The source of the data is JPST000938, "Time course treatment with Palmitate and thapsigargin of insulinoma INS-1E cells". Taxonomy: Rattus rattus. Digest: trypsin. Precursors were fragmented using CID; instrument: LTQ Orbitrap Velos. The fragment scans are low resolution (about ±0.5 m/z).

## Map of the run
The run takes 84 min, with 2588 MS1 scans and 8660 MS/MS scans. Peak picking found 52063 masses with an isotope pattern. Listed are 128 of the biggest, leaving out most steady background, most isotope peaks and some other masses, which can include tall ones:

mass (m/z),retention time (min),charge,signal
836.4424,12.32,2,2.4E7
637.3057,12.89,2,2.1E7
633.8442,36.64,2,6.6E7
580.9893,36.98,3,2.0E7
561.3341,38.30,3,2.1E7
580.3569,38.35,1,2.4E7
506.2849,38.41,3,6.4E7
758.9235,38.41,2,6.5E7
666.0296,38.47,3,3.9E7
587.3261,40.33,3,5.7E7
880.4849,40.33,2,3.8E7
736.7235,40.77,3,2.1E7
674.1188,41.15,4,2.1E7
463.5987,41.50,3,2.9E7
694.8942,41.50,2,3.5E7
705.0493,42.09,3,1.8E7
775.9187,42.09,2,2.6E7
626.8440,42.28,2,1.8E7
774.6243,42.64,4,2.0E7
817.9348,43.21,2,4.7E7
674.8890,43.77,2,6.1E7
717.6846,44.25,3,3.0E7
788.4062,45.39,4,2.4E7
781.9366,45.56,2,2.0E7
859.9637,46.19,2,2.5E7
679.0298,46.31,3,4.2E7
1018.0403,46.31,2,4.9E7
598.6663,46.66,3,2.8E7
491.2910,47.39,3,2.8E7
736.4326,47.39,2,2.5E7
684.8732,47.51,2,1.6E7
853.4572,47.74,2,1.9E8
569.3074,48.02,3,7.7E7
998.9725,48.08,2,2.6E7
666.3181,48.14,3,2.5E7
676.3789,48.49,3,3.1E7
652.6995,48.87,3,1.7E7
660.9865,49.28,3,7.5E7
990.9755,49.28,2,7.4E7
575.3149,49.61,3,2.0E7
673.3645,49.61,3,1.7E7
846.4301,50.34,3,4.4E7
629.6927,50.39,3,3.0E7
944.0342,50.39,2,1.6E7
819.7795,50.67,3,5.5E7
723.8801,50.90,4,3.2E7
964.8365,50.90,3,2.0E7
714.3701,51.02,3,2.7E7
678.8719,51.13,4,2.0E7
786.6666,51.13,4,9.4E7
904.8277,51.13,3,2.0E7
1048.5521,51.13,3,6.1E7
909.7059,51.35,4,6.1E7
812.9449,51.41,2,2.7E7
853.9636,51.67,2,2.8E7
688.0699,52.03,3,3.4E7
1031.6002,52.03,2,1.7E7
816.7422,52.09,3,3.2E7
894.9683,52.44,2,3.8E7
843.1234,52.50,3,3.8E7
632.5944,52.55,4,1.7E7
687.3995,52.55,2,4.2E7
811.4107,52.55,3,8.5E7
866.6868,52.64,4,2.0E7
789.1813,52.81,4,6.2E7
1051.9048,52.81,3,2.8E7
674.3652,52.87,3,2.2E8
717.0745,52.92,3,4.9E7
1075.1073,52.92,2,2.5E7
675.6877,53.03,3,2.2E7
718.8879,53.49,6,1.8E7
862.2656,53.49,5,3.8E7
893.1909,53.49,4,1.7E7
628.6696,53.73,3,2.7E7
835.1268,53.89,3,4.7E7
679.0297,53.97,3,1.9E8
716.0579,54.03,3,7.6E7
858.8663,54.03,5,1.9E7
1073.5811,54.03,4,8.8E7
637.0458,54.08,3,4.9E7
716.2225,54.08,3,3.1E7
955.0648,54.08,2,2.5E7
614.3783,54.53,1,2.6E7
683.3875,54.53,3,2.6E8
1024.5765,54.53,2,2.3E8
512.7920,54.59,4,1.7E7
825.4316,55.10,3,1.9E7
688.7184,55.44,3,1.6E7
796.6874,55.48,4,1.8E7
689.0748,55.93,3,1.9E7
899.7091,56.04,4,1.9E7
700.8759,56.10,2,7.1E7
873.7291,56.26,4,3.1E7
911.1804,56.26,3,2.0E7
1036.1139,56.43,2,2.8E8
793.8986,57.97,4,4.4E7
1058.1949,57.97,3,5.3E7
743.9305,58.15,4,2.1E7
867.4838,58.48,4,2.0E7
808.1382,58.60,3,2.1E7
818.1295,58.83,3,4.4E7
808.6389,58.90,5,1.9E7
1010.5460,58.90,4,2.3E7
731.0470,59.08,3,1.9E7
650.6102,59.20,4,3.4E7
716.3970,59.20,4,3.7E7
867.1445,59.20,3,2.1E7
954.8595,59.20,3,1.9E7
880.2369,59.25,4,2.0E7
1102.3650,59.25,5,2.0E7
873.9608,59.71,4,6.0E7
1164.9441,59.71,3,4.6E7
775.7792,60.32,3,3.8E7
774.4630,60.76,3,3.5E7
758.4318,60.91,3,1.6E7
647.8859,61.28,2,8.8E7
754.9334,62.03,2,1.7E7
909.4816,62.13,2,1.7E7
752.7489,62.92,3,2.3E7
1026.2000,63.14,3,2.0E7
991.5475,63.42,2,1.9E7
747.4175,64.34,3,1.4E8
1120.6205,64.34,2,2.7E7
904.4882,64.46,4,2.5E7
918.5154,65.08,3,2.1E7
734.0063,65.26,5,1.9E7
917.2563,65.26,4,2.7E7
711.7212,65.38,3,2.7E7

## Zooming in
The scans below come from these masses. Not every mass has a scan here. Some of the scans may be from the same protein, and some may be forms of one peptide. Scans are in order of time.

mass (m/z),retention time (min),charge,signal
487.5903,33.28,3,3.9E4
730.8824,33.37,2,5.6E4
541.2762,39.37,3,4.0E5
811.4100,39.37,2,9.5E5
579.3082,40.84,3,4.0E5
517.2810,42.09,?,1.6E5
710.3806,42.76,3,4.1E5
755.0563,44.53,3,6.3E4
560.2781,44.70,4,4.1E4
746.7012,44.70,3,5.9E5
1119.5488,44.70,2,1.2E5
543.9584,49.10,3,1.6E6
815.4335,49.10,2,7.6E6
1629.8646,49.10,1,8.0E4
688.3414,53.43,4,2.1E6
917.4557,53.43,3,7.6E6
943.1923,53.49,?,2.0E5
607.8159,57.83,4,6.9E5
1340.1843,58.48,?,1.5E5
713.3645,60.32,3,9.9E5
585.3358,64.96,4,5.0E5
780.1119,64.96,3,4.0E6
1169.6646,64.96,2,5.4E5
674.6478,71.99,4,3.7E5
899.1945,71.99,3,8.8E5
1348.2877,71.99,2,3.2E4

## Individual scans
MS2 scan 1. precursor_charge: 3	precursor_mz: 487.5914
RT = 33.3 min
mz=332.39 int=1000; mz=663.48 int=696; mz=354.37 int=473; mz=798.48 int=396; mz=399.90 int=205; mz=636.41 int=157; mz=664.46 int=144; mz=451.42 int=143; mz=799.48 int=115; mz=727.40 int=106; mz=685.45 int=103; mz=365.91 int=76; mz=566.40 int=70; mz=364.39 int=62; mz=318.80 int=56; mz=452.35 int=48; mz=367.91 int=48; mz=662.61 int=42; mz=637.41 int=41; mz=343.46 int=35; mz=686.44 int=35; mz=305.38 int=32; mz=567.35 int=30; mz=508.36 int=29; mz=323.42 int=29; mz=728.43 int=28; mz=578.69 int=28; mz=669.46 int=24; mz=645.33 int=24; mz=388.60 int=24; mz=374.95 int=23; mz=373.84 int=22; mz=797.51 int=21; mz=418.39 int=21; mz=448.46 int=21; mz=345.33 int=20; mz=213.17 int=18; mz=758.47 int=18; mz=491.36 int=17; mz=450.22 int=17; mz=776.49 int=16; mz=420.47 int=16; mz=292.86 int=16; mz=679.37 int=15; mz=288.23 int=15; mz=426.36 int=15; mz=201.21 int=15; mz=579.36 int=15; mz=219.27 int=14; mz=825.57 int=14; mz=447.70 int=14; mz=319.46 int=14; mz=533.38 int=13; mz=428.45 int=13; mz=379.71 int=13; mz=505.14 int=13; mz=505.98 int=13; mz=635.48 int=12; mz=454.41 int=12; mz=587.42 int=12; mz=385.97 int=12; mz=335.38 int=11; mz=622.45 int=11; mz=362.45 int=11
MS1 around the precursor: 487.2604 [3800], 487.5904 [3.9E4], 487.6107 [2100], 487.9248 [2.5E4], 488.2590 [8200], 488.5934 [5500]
Candidate peptides:
- (itraq8)-FDC(cam)APDK(itraq8) 0.99
Protein: Lysosomal alpha-glucosidase (Gaa, Q6P7A9, Rattus norvegicus)
Peaks accounted for:
332.39 → y3^2+
367.91 → y4^2+
399.90 → b4^2+
451.42 → y1
566.40 → y2
663.48 → y3
664.46 → y3 13C
727.40 → b3
728.43 → b3 13C
798.48 → b4
799.48 → b4 13C

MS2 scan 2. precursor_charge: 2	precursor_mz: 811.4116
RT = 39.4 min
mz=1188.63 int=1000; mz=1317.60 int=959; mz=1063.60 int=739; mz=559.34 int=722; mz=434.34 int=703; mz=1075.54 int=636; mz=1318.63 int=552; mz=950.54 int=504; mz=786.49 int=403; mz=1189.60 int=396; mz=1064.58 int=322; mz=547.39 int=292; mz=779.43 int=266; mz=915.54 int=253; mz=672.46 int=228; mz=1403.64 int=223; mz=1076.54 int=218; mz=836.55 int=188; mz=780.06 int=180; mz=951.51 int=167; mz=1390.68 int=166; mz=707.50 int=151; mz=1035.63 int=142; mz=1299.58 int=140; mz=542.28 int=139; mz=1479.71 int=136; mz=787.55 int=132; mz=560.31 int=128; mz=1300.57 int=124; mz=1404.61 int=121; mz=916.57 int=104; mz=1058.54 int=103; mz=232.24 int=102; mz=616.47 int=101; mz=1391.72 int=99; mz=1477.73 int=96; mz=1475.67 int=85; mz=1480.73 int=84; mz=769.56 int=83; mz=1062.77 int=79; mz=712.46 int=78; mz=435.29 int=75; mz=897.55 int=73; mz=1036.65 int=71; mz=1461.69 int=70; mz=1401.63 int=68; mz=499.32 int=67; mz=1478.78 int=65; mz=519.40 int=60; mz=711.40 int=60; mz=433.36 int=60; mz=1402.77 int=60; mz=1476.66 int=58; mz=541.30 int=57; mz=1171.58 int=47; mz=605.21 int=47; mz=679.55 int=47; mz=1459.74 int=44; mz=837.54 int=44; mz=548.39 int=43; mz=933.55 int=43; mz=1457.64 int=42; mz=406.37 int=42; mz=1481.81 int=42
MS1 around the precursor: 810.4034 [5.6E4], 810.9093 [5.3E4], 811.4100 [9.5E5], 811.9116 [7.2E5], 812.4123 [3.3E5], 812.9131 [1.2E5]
Candidate peptides:
- (itraq8)-ELC(cam)ENLPTEGR 0.99
Protein: Serine/threonine-protein phosphatase 2A 65 kDa regulatory subunit A beta isoform (Ppp2r1b, Q4QQT4, Rattus norvegicus)
Peaks accounted for:
232.24 → y2
406.37 → a1
434.34 → b1
435.29 → b1 13C
519.40 → a2
541.30 → y5-18
542.28 → y5-17
547.39 → b2
548.39 → b2 13C
559.34 → y5
560.31 → y5 13C
672.46 → y6
679.55 → a3
707.50 → b3
769.56 → y7-17
786.49 → y7
787.55 → y7 13C
836.55 → b4
837.54 → b4 13C
897.55 → y8-18
915.54 → y8
916.57 → y8 13C
933.55 → b5-17
950.54 → b5
951.51 → b5 13C
1035.63 → a6
1058.54 → y9-17
1063.60 → b6
1064.58 → b6 13C
1075.54 → y9
1076.54 → y9 13C
1171.58 → y10-17
1188.63 → y10
1189.60 → y10 13C
1390.68 → b9
1391.72 → b9 13C

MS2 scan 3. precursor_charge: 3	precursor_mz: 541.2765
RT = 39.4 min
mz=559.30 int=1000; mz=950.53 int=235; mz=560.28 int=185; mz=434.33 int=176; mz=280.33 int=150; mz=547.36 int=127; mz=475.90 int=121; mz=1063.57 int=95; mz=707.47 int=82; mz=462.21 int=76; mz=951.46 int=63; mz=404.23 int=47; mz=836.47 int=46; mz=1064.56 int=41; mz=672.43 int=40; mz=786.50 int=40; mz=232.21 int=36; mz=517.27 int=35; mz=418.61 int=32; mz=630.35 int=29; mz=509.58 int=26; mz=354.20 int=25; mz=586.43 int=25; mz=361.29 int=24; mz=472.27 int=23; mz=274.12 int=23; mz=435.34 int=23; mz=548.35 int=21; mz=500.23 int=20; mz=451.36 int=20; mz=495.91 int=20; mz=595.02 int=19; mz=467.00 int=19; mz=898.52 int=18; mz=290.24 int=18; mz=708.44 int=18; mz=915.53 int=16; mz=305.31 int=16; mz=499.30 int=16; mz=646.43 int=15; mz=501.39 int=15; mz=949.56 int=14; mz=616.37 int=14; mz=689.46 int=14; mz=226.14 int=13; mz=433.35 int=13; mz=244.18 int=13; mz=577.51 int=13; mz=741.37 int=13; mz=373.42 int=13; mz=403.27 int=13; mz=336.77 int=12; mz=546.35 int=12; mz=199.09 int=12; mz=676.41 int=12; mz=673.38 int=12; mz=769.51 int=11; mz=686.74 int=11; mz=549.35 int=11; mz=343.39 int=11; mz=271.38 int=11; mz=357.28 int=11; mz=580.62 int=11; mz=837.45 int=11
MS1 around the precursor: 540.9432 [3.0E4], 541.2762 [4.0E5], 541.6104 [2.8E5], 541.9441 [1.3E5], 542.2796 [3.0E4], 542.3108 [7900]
Same neutral mass as scan 2, at another charge and at about the same time. The peaks in common include that scan's b3, b4, b5, b6, y2, y5, y6 and y7.
Candidate peptides:
- (itraq8)-ELC(cam)ENLPTEGR 0.99
Protein: Serine/threonine-protein phosphatase 2A 65 kDa regulatory subunit A beta isoform (Ppp2r1b, Q4QQT4, Rattus norvegicus)
Peaks accounted for:
232.21 → y2
280.33 → y5^2+
361.29 → y3
434.33 → b1
435.34 → b1 13C
462.21 → y4
475.90 → b5^2+
547.36 → b2
548.35 → b2 13C
559.30 → y5
560.28 → y5 13C
672.43 → y6
673.38 → y6 13C
707.47 → b3
708.44 → b3 13C
786.50 → y7
836.47 → b4
837.45 → b4 13C
950.53 → b5
951.46 → b5 13C
1063.57 → b6
1064.56 → b6 13C

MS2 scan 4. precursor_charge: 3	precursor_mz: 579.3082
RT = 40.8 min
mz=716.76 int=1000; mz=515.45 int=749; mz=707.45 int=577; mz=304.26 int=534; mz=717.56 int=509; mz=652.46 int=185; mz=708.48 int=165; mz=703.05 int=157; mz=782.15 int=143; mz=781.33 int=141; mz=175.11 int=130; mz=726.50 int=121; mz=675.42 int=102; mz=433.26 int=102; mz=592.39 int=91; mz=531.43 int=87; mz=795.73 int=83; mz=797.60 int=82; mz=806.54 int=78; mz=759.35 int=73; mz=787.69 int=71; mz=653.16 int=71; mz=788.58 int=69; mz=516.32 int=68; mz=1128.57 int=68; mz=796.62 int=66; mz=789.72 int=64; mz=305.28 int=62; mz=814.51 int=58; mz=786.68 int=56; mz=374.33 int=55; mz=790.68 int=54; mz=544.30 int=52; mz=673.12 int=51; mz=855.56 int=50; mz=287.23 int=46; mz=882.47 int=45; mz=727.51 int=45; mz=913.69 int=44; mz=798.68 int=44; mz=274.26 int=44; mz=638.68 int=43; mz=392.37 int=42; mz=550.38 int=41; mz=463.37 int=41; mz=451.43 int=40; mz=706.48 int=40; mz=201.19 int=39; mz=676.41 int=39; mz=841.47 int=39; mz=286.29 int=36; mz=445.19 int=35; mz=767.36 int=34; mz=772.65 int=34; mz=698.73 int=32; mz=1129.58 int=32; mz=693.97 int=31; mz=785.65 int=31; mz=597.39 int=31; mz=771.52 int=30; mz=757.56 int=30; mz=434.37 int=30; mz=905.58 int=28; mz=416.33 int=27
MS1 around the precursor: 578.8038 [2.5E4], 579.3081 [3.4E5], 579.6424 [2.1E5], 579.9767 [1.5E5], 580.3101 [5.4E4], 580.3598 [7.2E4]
Candidate peptides:
- (itraq8)-SAEDVVRLEEER 0.99
Protein: WWC family member 3 (Wwc3, M0R8P6, Rattus norvegicus)
Peaks accounted for:
175.11 → y1
286.29 → y2-18
287.23 → y2-17
304.26 → y2
392.37 → b1
433.26 → y3
434.37 → y3 13C
463.37 → b2
515.45 → y8^2+
531.43 → b7^2+
544.30 → y4-18
592.39 → b3
652.46 → b9^2+
673.12 → y11^2+
675.42 → y5
676.41 → y5 13C
707.45 → b4
708.48 → b4 13C
716.76 → b10^2+
781.33 → b11^2+
806.54 → b5
814.51 → y6-17
905.58 → b6

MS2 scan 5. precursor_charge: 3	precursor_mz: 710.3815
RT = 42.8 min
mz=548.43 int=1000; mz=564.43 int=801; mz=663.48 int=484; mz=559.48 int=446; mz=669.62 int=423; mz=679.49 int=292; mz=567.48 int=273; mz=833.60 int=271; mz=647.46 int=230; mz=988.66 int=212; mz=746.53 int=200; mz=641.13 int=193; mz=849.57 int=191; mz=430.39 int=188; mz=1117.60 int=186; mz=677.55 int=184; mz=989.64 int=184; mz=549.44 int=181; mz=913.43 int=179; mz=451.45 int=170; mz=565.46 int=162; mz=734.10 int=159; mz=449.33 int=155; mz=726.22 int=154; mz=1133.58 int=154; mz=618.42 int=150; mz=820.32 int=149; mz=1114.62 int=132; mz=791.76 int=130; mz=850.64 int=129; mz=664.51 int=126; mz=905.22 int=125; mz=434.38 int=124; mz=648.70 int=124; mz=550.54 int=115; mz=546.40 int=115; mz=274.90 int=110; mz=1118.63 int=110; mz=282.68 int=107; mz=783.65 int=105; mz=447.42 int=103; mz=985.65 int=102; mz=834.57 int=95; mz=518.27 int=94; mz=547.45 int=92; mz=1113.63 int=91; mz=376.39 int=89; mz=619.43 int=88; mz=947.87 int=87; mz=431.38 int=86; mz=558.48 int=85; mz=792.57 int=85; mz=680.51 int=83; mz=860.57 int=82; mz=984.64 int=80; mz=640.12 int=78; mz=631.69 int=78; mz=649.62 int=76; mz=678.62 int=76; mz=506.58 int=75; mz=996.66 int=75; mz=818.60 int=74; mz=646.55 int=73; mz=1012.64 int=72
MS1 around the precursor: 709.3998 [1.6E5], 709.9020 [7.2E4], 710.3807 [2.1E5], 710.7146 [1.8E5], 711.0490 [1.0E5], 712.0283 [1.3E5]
Candidate peptides:
- (itraq8)-AAAEVNQEYGLDP(ox)K(itraq8) 0.75
Protein: Fumarate hydratase, mitochondrial (Fh, P14408, Rattus norvegicus), if the peptide is right
Peaks accounted for:
376.39 → b1
434.38 → y1-17
447.42 → b2
451.45 → y1
546.40 → y2-18
559.48 → b8^2+
564.43 → y2
565.46 → y2 13C
641.13 → b9^2+
647.46 → b4
669.62 → b10^2+
679.49 → y3
680.51 → y3 13C
726.22 → b11^2+
746.53 → b5
783.65 → b12^2+
792.57 → y4
849.57 → y5
850.64 → y5 13C
860.57 → b6
988.66 → b7
1012.64 → y6
1117.60 → b8
1118.63 → b8 13C

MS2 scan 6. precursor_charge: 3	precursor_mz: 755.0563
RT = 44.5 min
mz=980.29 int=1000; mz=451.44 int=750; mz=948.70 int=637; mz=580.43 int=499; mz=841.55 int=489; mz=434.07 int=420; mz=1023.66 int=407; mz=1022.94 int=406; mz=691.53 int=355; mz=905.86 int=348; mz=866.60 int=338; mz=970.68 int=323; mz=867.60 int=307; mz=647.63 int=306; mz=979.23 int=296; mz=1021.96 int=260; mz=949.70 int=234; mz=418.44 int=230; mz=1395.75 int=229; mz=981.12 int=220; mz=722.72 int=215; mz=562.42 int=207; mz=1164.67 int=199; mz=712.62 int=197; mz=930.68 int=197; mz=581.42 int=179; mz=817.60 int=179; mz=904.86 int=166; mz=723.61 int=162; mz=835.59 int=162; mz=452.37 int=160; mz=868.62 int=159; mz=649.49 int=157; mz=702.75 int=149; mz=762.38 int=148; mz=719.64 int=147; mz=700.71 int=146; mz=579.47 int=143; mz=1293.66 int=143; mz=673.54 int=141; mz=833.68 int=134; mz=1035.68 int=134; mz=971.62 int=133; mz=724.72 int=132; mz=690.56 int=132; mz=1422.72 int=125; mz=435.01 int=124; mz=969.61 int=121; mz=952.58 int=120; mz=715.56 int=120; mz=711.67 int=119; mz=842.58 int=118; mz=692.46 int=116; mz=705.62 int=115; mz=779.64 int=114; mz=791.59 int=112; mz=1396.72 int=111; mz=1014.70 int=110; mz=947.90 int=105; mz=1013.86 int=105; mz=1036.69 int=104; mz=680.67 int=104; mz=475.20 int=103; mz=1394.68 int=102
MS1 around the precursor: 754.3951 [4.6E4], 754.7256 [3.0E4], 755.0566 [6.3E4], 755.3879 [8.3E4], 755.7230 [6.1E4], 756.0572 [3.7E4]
Candidate peptides:
- (itraq8)-LSSVGSISEEETC(cam)EK(itraq8) 0.99
Protein: Protein Wnt-4 (Wnt4, Q9QXQ5, Rattus norvegicus)
Peaks accounted for:
418.44 → b1
451.44 → y1
452.37 → y1 13C
562.42 → y2-18
580.43 → y2
581.42 → y2 13C
647.63 → b10^2+
673.54 → b4-18
691.53 → b4
692.46 → b4 13C
817.60 → b6-18
833.68 → b13-18^2+
835.59 → b6
841.55 → y4
930.68 → b7-18
948.70 → b7
949.70 → b7 13C
952.58 → y5-18
970.68 → y5
971.62 → y5 13C
1035.68 → b8
1036.69 → b8 13C
1164.67 → b9

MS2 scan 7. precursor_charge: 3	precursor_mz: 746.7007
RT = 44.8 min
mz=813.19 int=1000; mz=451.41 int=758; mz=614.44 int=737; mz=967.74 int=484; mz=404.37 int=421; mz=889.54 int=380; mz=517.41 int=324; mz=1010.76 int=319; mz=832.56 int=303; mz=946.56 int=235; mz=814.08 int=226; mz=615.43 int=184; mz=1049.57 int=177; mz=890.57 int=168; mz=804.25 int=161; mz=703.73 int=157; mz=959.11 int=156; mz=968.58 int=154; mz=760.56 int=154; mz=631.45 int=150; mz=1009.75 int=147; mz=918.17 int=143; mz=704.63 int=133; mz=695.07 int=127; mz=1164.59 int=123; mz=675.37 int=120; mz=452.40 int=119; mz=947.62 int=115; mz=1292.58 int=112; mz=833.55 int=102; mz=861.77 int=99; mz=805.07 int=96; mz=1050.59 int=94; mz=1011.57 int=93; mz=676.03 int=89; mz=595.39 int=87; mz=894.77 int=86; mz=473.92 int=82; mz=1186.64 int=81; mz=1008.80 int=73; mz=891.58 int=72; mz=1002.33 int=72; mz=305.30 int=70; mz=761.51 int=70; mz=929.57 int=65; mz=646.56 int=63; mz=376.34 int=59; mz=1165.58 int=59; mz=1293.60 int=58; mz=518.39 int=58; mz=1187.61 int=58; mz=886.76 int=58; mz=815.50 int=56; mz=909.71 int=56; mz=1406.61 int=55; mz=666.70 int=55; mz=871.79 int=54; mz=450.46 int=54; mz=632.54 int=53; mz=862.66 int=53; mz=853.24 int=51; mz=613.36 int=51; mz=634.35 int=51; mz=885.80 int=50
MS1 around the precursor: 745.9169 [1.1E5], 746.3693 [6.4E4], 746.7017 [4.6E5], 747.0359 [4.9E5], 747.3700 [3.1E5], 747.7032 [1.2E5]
Candidate peptides:
- (itraq8)-VLNEEC(cam)DQNW(diox)YK(itraq8) 0.90
Protein: Growth factor receptor-bound protein 2 (Grb2, P62994, Rattus norvegicus)
Peaks accounted for:
376.34 → a1
404.37 → b1
451.41 → y1
452.40 → y1 13C
473.92 → y4^2+
517.41 → b2
518.39 → b2 13C
595.39 → y6^2+
613.36 → b3-18
614.44 → y2
615.43 → y2 13C
631.45 → b3
632.54 → b3 13C
675.37 → y7^2+
695.07 → b9-18^2+
703.73 → b9^2+
760.56 → b4
761.51 → b4 13C
804.25 → y9^2+ or b10-18^2+
813.19 → b10^2+
815.50 → y3-17
832.56 → y3
833.55 → y3 13C
861.77 → y10^2+
889.54 → b5
890.57 → b5 13C
894.77 → b11^2+
918.17 → y11^2+
929.57 → y4-17
946.56 → y4
947.62 → y4 13C
1049.57 → b6
1050.59 → b6 13C
1164.59 → b7
1165.58 → b7 13C
1292.58 → b8
1293.60 → b8 13C
1406.61 → b9

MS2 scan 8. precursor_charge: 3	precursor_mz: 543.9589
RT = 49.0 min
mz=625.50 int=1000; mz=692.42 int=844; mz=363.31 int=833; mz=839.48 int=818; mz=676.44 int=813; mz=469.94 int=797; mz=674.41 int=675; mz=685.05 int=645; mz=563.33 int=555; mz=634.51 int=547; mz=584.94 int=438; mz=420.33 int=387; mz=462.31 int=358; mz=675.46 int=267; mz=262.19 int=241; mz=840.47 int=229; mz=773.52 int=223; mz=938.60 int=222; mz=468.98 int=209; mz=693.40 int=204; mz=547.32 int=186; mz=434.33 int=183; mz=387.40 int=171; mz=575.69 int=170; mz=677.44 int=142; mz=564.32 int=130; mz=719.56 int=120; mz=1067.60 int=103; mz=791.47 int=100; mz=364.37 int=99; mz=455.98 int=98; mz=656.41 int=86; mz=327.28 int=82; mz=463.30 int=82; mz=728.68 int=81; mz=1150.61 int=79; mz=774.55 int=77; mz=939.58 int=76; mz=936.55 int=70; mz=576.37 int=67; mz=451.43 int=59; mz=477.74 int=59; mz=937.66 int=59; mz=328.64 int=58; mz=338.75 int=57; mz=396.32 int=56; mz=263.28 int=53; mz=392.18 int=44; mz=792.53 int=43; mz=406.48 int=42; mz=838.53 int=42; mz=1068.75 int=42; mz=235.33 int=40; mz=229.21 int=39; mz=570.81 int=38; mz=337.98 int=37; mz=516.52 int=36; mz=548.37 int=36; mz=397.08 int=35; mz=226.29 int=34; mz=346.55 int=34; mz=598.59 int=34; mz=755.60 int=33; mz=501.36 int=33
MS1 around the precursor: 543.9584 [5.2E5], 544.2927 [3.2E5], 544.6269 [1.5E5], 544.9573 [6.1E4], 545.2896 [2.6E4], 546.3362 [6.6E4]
Candidate peptides:
- (itraq8)-EIEYVETVTSR 0.99
Protein: BAR/IMD domain-containing adapter protein 2-like 1 (Baiap2l1, Q3KR97, Rattus norvegicus)
Peaks accounted for:
262.19 → y2
363.31 → y3
364.37 → y3 13C
387.40 → y7-18^2+
396.32 → y7^2+
420.33 → b4^2+
434.33 → b1
462.31 → y4
463.30 → y4 13C
468.98 → y8-18^2+
469.94 → b5^2+
477.74 → y8^2+
547.32 → b2
548.37 → b2 13C
563.33 → y5
564.32 → y5 13C
584.94 → b7^2+
625.50 → b8-18^2+
634.51 → b8^2+
676.44 → b3
677.44 → b3 13C
685.05 → b9^2+
692.42 → y6
693.40 → y6 13C
719.56 → b10-18^2+
728.68 → b10^2+
791.47 → y7
792.53 → y7 13C
839.48 → b4
840.47 → b4 13C
936.55 → y8-18
938.60 → b5
939.58 → b5 13C
1067.60 → b6
1068.75 → b6 13C
1150.61 → b7-18

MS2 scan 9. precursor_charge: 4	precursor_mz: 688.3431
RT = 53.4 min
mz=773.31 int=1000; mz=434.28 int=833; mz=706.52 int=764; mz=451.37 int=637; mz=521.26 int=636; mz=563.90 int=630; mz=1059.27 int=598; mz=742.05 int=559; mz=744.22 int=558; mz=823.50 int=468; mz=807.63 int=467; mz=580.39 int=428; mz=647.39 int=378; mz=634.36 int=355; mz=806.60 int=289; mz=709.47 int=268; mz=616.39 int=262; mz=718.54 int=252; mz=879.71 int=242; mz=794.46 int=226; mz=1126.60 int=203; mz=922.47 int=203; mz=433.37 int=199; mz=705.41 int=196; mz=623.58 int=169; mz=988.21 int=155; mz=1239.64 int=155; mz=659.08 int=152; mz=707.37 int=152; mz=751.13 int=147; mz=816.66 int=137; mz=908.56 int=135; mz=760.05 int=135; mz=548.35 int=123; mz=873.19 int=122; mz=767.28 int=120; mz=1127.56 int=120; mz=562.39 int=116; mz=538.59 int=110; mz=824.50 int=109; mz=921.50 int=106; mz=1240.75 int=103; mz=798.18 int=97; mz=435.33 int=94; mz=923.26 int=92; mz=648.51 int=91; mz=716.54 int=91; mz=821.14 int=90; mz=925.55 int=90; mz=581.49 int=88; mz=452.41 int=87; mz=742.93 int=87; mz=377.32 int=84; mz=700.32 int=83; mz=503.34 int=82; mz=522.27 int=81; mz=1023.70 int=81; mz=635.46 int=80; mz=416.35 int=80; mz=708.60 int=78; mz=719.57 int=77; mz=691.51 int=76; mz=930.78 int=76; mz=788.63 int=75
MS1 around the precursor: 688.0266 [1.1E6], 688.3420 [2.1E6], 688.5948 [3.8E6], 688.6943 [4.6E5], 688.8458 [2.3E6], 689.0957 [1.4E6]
Candidate peptides:
- (itraq8)-VVSC(cam)HSQELSSILDDAALSGSDR 0.99
Protein: Condensin complex subunit 1 (Ncapd2, A6ILS7, Rattus norvegicus)
Peaks accounted for:
377.32 → y3
416.35 → y4-18
434.28 → y4
435.33 → y4 13C
503.34 → b2
521.26 → y5
522.27 → y5 13C
562.39 → a3
616.39 → b8^2+ or y6-18
634.36 → y6
635.46 → y6 13C
705.41 → y7
716.54 → b10^2+
760.05 → b11^2+
807.63 → b12-18^2+
816.66 → b12^2+
873.19 → b13^2+
930.78 → b14^2+
988.21 → b15^2+
1023.70 → b16^2+
1059.27 → b17^2+

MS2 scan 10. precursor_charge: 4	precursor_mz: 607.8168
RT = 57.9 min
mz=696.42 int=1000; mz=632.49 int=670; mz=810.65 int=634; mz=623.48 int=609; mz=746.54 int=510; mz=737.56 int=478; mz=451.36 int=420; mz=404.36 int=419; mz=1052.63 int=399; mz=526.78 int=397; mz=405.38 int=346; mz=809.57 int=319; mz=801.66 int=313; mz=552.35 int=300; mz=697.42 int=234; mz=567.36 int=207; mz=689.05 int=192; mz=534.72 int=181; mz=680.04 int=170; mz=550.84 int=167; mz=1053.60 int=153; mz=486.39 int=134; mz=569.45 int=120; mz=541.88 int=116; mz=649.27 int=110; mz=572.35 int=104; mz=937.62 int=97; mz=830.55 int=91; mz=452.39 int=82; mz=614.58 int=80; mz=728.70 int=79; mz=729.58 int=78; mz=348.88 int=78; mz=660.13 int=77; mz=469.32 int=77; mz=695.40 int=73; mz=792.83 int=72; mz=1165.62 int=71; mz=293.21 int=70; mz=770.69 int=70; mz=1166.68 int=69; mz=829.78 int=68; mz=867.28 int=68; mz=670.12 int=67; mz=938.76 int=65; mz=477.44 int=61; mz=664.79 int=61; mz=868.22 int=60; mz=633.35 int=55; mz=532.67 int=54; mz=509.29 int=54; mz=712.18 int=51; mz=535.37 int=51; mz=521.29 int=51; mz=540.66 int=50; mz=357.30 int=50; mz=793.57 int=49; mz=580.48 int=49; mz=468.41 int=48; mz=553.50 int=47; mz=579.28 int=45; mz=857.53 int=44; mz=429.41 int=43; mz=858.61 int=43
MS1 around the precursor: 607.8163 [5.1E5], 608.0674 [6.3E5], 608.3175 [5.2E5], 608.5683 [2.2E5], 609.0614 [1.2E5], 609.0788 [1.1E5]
Candidate peptides: no peptide assigned

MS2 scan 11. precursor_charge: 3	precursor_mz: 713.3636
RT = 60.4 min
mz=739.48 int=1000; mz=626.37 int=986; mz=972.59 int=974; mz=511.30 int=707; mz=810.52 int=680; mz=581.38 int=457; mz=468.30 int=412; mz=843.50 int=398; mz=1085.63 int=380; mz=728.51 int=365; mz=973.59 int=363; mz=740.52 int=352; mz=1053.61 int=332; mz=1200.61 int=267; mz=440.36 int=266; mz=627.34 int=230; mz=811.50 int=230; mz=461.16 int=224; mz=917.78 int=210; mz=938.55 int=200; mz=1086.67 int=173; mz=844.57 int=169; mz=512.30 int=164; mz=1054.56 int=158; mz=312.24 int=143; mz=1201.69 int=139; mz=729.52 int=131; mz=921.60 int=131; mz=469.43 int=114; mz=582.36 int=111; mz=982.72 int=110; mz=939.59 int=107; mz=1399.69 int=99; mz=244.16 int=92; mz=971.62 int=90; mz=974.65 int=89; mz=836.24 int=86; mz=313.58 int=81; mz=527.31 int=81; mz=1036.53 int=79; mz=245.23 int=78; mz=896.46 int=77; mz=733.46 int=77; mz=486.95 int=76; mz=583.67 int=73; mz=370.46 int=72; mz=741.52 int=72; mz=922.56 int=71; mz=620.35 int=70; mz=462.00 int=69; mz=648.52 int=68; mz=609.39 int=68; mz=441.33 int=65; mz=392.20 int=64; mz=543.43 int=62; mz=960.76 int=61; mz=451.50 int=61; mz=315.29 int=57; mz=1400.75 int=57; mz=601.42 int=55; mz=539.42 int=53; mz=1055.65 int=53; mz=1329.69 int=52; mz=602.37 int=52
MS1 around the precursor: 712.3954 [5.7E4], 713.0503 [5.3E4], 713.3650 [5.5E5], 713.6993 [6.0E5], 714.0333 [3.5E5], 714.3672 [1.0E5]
Candidate peptides:
- (itraq8)-YLFDEIDQALDAQHR 0.99
Protein: Structural maintenance of chromosomes protein 3 (Smc3, P97690, Rattus norvegicus)
Peaks accounted for:
312.24 → y2
313.58 → y8^3+ or y5^2+
370.46 → y6^2+
440.36 → y3 or a1
468.30 → b1
469.43 → b1 13C
511.30 → y4
512.30 → y4 13C
527.31 → y9^2+
581.38 → b2
582.36 → b2 13C
609.39 → y5-17
626.37 → y5
627.34 → y5 13C
648.52 → y11^2+
728.51 → b3
729.52 → b3 13C
739.48 → y6
740.52 → y6 13C
810.52 → y7
811.50 → y7 13C
836.24 → y14^2+
843.50 → b4
844.57 → b4 13C
938.55 → y8
939.59 → y8 13C
972.59 → b5
973.59 → b5 13C
982.72 → b14^2+
1036.53 → y9-17
1053.61 → y9
1054.56 → y9 13C
1085.63 → b6
1086.67 → b6 13C
1200.61 → b7
1201.69 → b7 13C
1399.69 → b9
1400.75 → b9 13C

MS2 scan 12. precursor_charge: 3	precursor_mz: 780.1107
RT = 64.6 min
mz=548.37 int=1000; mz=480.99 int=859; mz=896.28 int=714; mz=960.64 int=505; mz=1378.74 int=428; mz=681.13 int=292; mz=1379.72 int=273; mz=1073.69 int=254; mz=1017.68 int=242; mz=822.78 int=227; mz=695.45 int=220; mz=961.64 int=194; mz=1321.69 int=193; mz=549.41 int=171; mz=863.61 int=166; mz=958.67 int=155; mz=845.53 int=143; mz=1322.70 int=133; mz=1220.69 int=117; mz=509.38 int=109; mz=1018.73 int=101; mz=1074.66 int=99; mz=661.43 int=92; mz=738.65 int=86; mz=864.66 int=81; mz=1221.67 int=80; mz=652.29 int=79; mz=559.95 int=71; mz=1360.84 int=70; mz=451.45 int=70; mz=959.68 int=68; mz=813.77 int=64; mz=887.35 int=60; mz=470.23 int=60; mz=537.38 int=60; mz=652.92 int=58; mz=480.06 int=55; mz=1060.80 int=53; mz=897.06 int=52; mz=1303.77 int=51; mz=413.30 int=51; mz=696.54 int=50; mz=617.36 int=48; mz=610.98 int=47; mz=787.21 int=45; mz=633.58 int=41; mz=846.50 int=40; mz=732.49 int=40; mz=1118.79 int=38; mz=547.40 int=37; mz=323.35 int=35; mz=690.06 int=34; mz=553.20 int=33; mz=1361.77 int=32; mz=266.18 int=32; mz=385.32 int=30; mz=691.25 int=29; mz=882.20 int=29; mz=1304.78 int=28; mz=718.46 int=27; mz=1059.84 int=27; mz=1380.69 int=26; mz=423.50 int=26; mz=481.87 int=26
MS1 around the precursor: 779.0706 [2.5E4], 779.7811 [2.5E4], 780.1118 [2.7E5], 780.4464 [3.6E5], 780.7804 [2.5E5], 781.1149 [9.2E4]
Candidate peptides:
- (itraq8)-ALQDILDFTGPPAFPK(itraq8) 0.99
Protein: MAP7 domain-containing protein 2 (Map7d2, D4A4L4, Rattus norvegicus)
Peaks accounted for:
451.45 → y1
480.99 → y6^2+
509.38 → y7^2+
548.37 → y2
549.41 → y2 13C
559.95 → y8^2+
610.98 → b8^2+
617.36 → b3
633.58 → y9^2+
661.43 → b9^2+
681.13 → b10-18^2+
690.06 → b10^2+
695.45 → y3
696.54 → y3 13C
732.49 → b4
738.65 → b11^2+ or y11-18^2+
822.78 → b13^2+
845.53 → b5
863.61 → y5
864.66 → y5 13C
896.28 → b14^2+
958.67 → b6
959.68 → b6 13C
960.64 → y6
961.64 → y6 13C
1017.68 → y7
1018.73 → y7 13C
1073.69 → b7
1074.66 → b7 13C
1118.79 → y8
1220.69 → b8
1221.67 → b8 13C
1303.77 → b9-18
1304.78 → b9-18 13C
1321.69 → b9
1322.70 → b9 13C
1360.84 → b10-18
1378.74 → b10
1379.72 → b10 13C

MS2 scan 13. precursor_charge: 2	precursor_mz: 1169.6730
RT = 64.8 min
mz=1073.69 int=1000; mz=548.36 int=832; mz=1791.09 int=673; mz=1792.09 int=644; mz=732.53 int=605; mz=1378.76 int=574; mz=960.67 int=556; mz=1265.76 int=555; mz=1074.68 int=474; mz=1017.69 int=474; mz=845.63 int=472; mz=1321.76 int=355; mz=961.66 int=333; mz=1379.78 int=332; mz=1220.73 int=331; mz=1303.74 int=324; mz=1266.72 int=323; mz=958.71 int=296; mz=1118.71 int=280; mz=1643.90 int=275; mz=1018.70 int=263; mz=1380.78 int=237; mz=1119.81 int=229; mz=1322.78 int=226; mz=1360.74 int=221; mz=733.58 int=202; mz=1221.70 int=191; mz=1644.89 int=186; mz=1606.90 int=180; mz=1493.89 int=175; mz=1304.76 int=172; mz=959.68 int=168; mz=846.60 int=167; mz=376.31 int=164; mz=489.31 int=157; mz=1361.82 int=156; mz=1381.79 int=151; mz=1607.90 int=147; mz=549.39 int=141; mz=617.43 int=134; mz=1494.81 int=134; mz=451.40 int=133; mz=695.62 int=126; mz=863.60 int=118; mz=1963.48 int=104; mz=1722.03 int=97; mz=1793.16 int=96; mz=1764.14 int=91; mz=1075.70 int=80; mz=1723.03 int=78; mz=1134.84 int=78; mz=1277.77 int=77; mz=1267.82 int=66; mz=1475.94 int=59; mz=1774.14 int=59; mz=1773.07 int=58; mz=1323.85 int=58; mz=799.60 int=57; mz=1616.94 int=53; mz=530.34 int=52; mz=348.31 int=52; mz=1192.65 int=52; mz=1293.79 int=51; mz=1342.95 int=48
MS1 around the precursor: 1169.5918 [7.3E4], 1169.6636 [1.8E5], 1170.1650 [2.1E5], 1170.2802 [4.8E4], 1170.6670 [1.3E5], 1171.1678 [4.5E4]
Same neutral mass as scan 12, at another charge and at about the same time. Shared peaks include scan 12's b10, y1, y2, y3, y5, y6, y7 and y8.
Candidate peptides:
- (itraq8)-ALQDILDFTGPPAFPK(itraq8) 0.90
Protein: MAP7 domain-containing protein 2 (Map7d2, D4A4L4, Rattus norvegicus)
Peaks accounted for:
348.31 → a1
376.31 → b1
451.40 → y1
489.31 → b2
530.34 → y2-18
548.36 → y2
549.39 → y2 13C
617.43 → b3
695.62 → y3
732.53 → b4
733.58 → b4 13C
845.63 → b5
863.60 → y5
958.71 → b6
959.68 → b6 13C
960.67 → y6
961.66 → y6 13C
1017.69 → y7
1018.70 → y7 13C
1073.69 → b7
1074.68 → b7 13C
1118.71 → y8
1119.81 → y8 13C
1192.65 → a8
1220.73 → b8
1221.70 → b8 13C
1265.76 → y9
1266.72 → y9 13C
1293.79 → a9
1303.74 → b9-18
1321.76 → b9
1322.78 → b9 13C
1360.74 → b10-18
1378.76 → b10
1379.78 → b10 13C
1380.78 → y10
1381.79 → y10 13C
1493.89 → y11
1494.81 → y11 13C
1606.90 → y12
1607.90 → y12 13C
1643.90 → b13
1644.89 → b13 13C
1722.03 → y13
1723.03 → y13 13C
1773.07 → b14-18
1791.09 → b14
1792.09 → b14 13C

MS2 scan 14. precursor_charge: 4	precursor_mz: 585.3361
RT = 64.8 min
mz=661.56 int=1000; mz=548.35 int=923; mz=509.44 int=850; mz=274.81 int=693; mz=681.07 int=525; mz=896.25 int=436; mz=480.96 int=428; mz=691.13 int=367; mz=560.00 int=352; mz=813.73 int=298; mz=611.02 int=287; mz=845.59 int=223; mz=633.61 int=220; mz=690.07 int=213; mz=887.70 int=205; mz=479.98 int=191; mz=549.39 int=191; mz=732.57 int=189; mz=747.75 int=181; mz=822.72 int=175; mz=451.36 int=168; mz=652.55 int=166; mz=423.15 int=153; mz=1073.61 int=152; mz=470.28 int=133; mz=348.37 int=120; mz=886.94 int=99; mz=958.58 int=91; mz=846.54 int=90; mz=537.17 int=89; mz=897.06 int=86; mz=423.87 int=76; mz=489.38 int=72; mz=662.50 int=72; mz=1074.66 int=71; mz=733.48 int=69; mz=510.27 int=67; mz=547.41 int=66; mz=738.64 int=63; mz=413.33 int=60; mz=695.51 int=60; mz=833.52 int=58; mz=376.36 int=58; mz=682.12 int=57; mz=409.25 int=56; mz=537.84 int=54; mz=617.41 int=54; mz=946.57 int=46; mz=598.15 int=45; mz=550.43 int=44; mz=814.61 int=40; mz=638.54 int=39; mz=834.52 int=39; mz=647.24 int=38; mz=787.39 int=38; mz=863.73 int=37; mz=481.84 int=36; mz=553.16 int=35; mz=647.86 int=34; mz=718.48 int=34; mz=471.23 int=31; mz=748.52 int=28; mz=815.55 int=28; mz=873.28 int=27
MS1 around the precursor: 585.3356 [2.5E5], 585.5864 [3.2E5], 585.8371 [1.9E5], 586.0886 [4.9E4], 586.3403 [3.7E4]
The same neutral mass as scan 12, in a different charge state and at about the same time. Recurring here: scan 12's y1, y2, y3, y5, y6^2+, y7^2+, y8^2+ and y9^2+.
Candidate peptides:
- (itraq8)-ALQDILDFTGPPAFPK(itraq8) 0.99
Protein: MAP7 domain-containing protein 2 (Map7d2, D4A4L4, Rattus norvegicus)
Peaks accounted for:
274.81 → y2^2+
348.37 → a1 or y3^2+
376.36 → b1
451.36 → y1
479.98 → b6^2+
480.96 → y6^2+
489.38 → b2
509.44 → y7^2+
548.35 → y2
549.39 → y2 13C
560.00 → y8^2+
611.02 → b8^2+
617.41 → b3
633.61 → y9^2+
652.55 → b9-18^2+
661.56 → b9^2+
681.07 → b10-18^2+
690.07 → b10^2+
691.13 → y10^2+
695.51 → y3
732.57 → b4
733.48 → b4 13C
747.75 → y11^2+
813.73 → b13-18^2+
822.72 → b13^2+
845.59 → b5 or y5-18
863.73 → y5
886.94 → b14-18^2+
896.25 → b14^2+
958.58 → b6
1073.61 → b7
1074.66 → b7 13C

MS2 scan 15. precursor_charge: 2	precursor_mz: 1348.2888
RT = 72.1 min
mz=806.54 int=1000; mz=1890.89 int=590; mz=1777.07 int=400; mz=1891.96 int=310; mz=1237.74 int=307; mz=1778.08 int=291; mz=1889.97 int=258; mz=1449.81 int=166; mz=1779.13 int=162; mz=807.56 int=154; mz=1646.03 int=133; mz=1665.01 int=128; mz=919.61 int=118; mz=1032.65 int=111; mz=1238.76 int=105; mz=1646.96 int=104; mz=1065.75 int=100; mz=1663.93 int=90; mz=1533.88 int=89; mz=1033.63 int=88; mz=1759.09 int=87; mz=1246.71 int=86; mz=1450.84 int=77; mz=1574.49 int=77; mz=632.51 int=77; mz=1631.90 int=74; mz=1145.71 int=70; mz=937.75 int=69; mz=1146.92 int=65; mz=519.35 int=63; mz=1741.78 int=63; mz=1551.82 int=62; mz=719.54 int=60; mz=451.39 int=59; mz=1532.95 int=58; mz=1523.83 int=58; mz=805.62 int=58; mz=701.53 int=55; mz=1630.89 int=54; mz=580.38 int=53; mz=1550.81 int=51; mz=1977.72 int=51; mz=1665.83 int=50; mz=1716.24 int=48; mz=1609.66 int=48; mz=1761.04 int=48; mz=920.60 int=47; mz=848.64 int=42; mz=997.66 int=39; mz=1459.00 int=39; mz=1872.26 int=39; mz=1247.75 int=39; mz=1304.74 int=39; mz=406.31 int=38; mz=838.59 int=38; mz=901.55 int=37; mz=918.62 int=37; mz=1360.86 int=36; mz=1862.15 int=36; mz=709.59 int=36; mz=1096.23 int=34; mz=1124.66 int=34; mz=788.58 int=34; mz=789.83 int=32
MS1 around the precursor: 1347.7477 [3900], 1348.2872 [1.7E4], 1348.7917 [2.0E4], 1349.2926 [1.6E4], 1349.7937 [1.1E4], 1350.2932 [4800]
Candidate peptides:
- (itraq8)-TLLSFAQGDVLTLLIPEEK(itraq8) 0.99
Protein: BAR/IMD domain-containing adapter protein 2-like 1 (Baiap2l1, Q3KR97, Rattus norvegicus)
Peaks accounted for:
406.31 → b1
451.39 → y1
519.35 → b2
580.38 → y2
632.51 → b3
701.53 → b4-18
709.59 → y3
719.54 → b4
788.58 → y4-18
806.54 → y4
807.56 → y4 13C
838.59 → a5
848.64 → b5-18
901.55 → y5-18
919.61 → y5 or b6-18
937.75 → b6
1032.65 → y6
1033.63 → y6 13C
1065.75 → b7
1145.71 → y7
1237.74 → b9
1238.76 → b9 13C
1246.71 → y8
1247.75 → y8 13C
1449.81 → b11
1450.84 → b11 13C
1459.00 → y10
1532.95 → b12-18
1533.88 → b12-17
1550.81 → b12
1630.89 → y12
1646.03 → b13-18
1663.93 → b13
1759.09 → y13
1777.07 → b14
1778.08 → b14 13C
1862.15 → a15
1872.26 → b15-18
1889.97 → b15

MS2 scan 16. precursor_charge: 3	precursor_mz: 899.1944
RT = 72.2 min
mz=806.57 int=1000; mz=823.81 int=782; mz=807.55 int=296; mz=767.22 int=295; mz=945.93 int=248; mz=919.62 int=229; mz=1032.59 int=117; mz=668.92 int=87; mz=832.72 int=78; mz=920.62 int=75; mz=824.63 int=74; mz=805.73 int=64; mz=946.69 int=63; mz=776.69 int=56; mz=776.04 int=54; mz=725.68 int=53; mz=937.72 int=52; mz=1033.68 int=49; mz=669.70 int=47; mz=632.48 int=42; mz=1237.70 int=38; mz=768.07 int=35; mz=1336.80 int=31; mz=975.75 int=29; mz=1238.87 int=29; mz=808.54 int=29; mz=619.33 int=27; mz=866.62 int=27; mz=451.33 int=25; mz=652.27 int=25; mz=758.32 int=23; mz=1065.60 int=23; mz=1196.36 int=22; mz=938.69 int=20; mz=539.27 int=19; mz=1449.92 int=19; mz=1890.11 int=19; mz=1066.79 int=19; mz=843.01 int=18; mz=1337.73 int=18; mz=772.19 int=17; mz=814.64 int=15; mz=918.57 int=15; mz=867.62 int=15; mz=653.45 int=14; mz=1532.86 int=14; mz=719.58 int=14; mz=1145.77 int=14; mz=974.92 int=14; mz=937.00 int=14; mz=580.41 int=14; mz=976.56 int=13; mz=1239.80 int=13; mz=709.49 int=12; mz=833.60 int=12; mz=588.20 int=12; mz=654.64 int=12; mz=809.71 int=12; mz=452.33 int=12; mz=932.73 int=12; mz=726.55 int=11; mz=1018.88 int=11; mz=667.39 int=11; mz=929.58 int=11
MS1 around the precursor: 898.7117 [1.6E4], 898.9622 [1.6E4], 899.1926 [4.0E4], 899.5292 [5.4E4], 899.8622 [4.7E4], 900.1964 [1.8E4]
The same neutral mass as scan 15, in a different charge state and at about the same time. Recurring here: scan 15's b3, b6, b7, b9, b11, y1 and y4.
Candidate peptides:
- (itraq8)-TLLSFAQGDVLTLLIPEEK(itraq8) 0.99
Protein: BAR/IMD domain-containing adapter protein 2-like 1 (Baiap2l1, Q3KR97, Rattus norvegicus)
Peaks accounted for:
451.33 → y1
619.33 → b9^2+
632.48 → b3
668.92 → b10^2+
725.68 → b11^2+
767.22 → b12-18^2+
776.04 → b12^2+
806.57 → y4
807.55 → y4 13C
823.81 → b13-18^2+
832.72 → b13^2+
866.62 → b5
867.62 → b5 13C
919.62 → y5
920.62 → y5 13C
937.72 → b6
938.69 → b6 13C
945.93 → b15^2+
1032.59 → y6 or y16^2+
1065.60 → b7
1066.79 → b7 13C
1237.70 → b9
1238.87 → b9 13C
1336.80 → b10
1337.73 → b10 13C
1449.92 → b11

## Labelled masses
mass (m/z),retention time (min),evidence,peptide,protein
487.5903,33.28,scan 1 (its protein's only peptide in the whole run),(itraq8)-FDC(cam)APDK(itraq8),Gaa (rests on one peptide)
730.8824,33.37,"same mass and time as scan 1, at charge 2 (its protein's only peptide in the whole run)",(itraq8)-FDC(cam)APDK(itraq8),Gaa (rests on one peptide)
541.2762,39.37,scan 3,(itraq8)-ELC(cam)ENLPTEGR,Ppp2r1b
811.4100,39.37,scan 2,(itraq8)-ELC(cam)ENLPTEGR,Ppp2r1b
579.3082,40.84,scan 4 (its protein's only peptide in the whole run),(itraq8)-SAEDVVRLEEER,Wwc3 (rests on one peptide)
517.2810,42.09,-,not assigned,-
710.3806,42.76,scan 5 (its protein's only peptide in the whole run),(itraq8)-AAAEVNQEYGLDP(ox)K(itraq8) (uncertain),"Fh, if the peptide is right (rests on one peptide)"
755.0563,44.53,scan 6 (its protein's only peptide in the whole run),(itraq8)-LSSVGSISEEETC(cam)EK(itraq8),Wnt4 (rests on one peptide)
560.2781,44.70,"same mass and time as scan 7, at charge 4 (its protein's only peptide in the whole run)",(itraq8)-VLNEEC(cam)DQNW(diox)YK(itraq8),Grb2 (rests on one peptide)
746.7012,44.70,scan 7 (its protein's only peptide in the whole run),(itraq8)-VLNEEC(cam)DQNW(diox)YK(itraq8),Grb2 (rests on one peptide)
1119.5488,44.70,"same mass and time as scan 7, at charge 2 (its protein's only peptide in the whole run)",(itraq8)-VLNEEC(cam)DQNW(diox)YK(itraq8),Grb2 (rests on one peptide)
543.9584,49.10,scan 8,(itraq8)-EIEYVETVTSR,Baiap2l1
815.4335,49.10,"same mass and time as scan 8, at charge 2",(itraq8)-EIEYVETVTSR,Baiap2l1
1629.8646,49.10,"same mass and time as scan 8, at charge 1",(itraq8)-EIEYVETVTSR,Baiap2l1
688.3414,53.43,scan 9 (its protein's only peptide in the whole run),(itraq8)-VVSC(cam)HSQELSSILDDAALSGSDR,Ncapd2 (rests on one peptide)
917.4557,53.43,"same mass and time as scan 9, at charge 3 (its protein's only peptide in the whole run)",(itraq8)-VVSC(cam)HSQELSSILDDAALSGSDR,Ncapd2 (rests on one peptide)
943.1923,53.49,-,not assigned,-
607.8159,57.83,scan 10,not assigned,-
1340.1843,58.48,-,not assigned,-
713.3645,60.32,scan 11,(itraq8)-YLFDEIDQALDAQHR,Smc3
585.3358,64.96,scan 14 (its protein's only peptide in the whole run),(itraq8)-ALQDILDFTGPPAFPK(itraq8),Map7d2 (rests on one peptide)
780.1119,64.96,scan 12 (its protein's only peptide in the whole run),(itraq8)-ALQDILDFTGPPAFPK(itraq8),Map7d2 (rests on one peptide)
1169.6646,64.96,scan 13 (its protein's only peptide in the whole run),(itraq8)-ALQDILDFTGPPAFPK(itraq8),Map7d2 (rests on one peptide)
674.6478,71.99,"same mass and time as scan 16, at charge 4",(itraq8)-TLLSFAQGDVLTLLIPEEK(itraq8),Baiap2l1
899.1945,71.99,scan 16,(itraq8)-TLLSFAQGDVLTLLIPEEK(itraq8),Baiap2l1
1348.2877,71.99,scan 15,(itraq8)-TLLSFAQGDVLTLLIPEEK(itraq8),Baiap2l1

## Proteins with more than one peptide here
- Scans 8, 15 and 16: 2 peptides of BAR/IMD domain-containing adapter protein 2-like 1 (Baiap2l1, Q3KR97, Rattus norvegicus). These scans cover residues 160-170 and 358-376 of its 516 residues.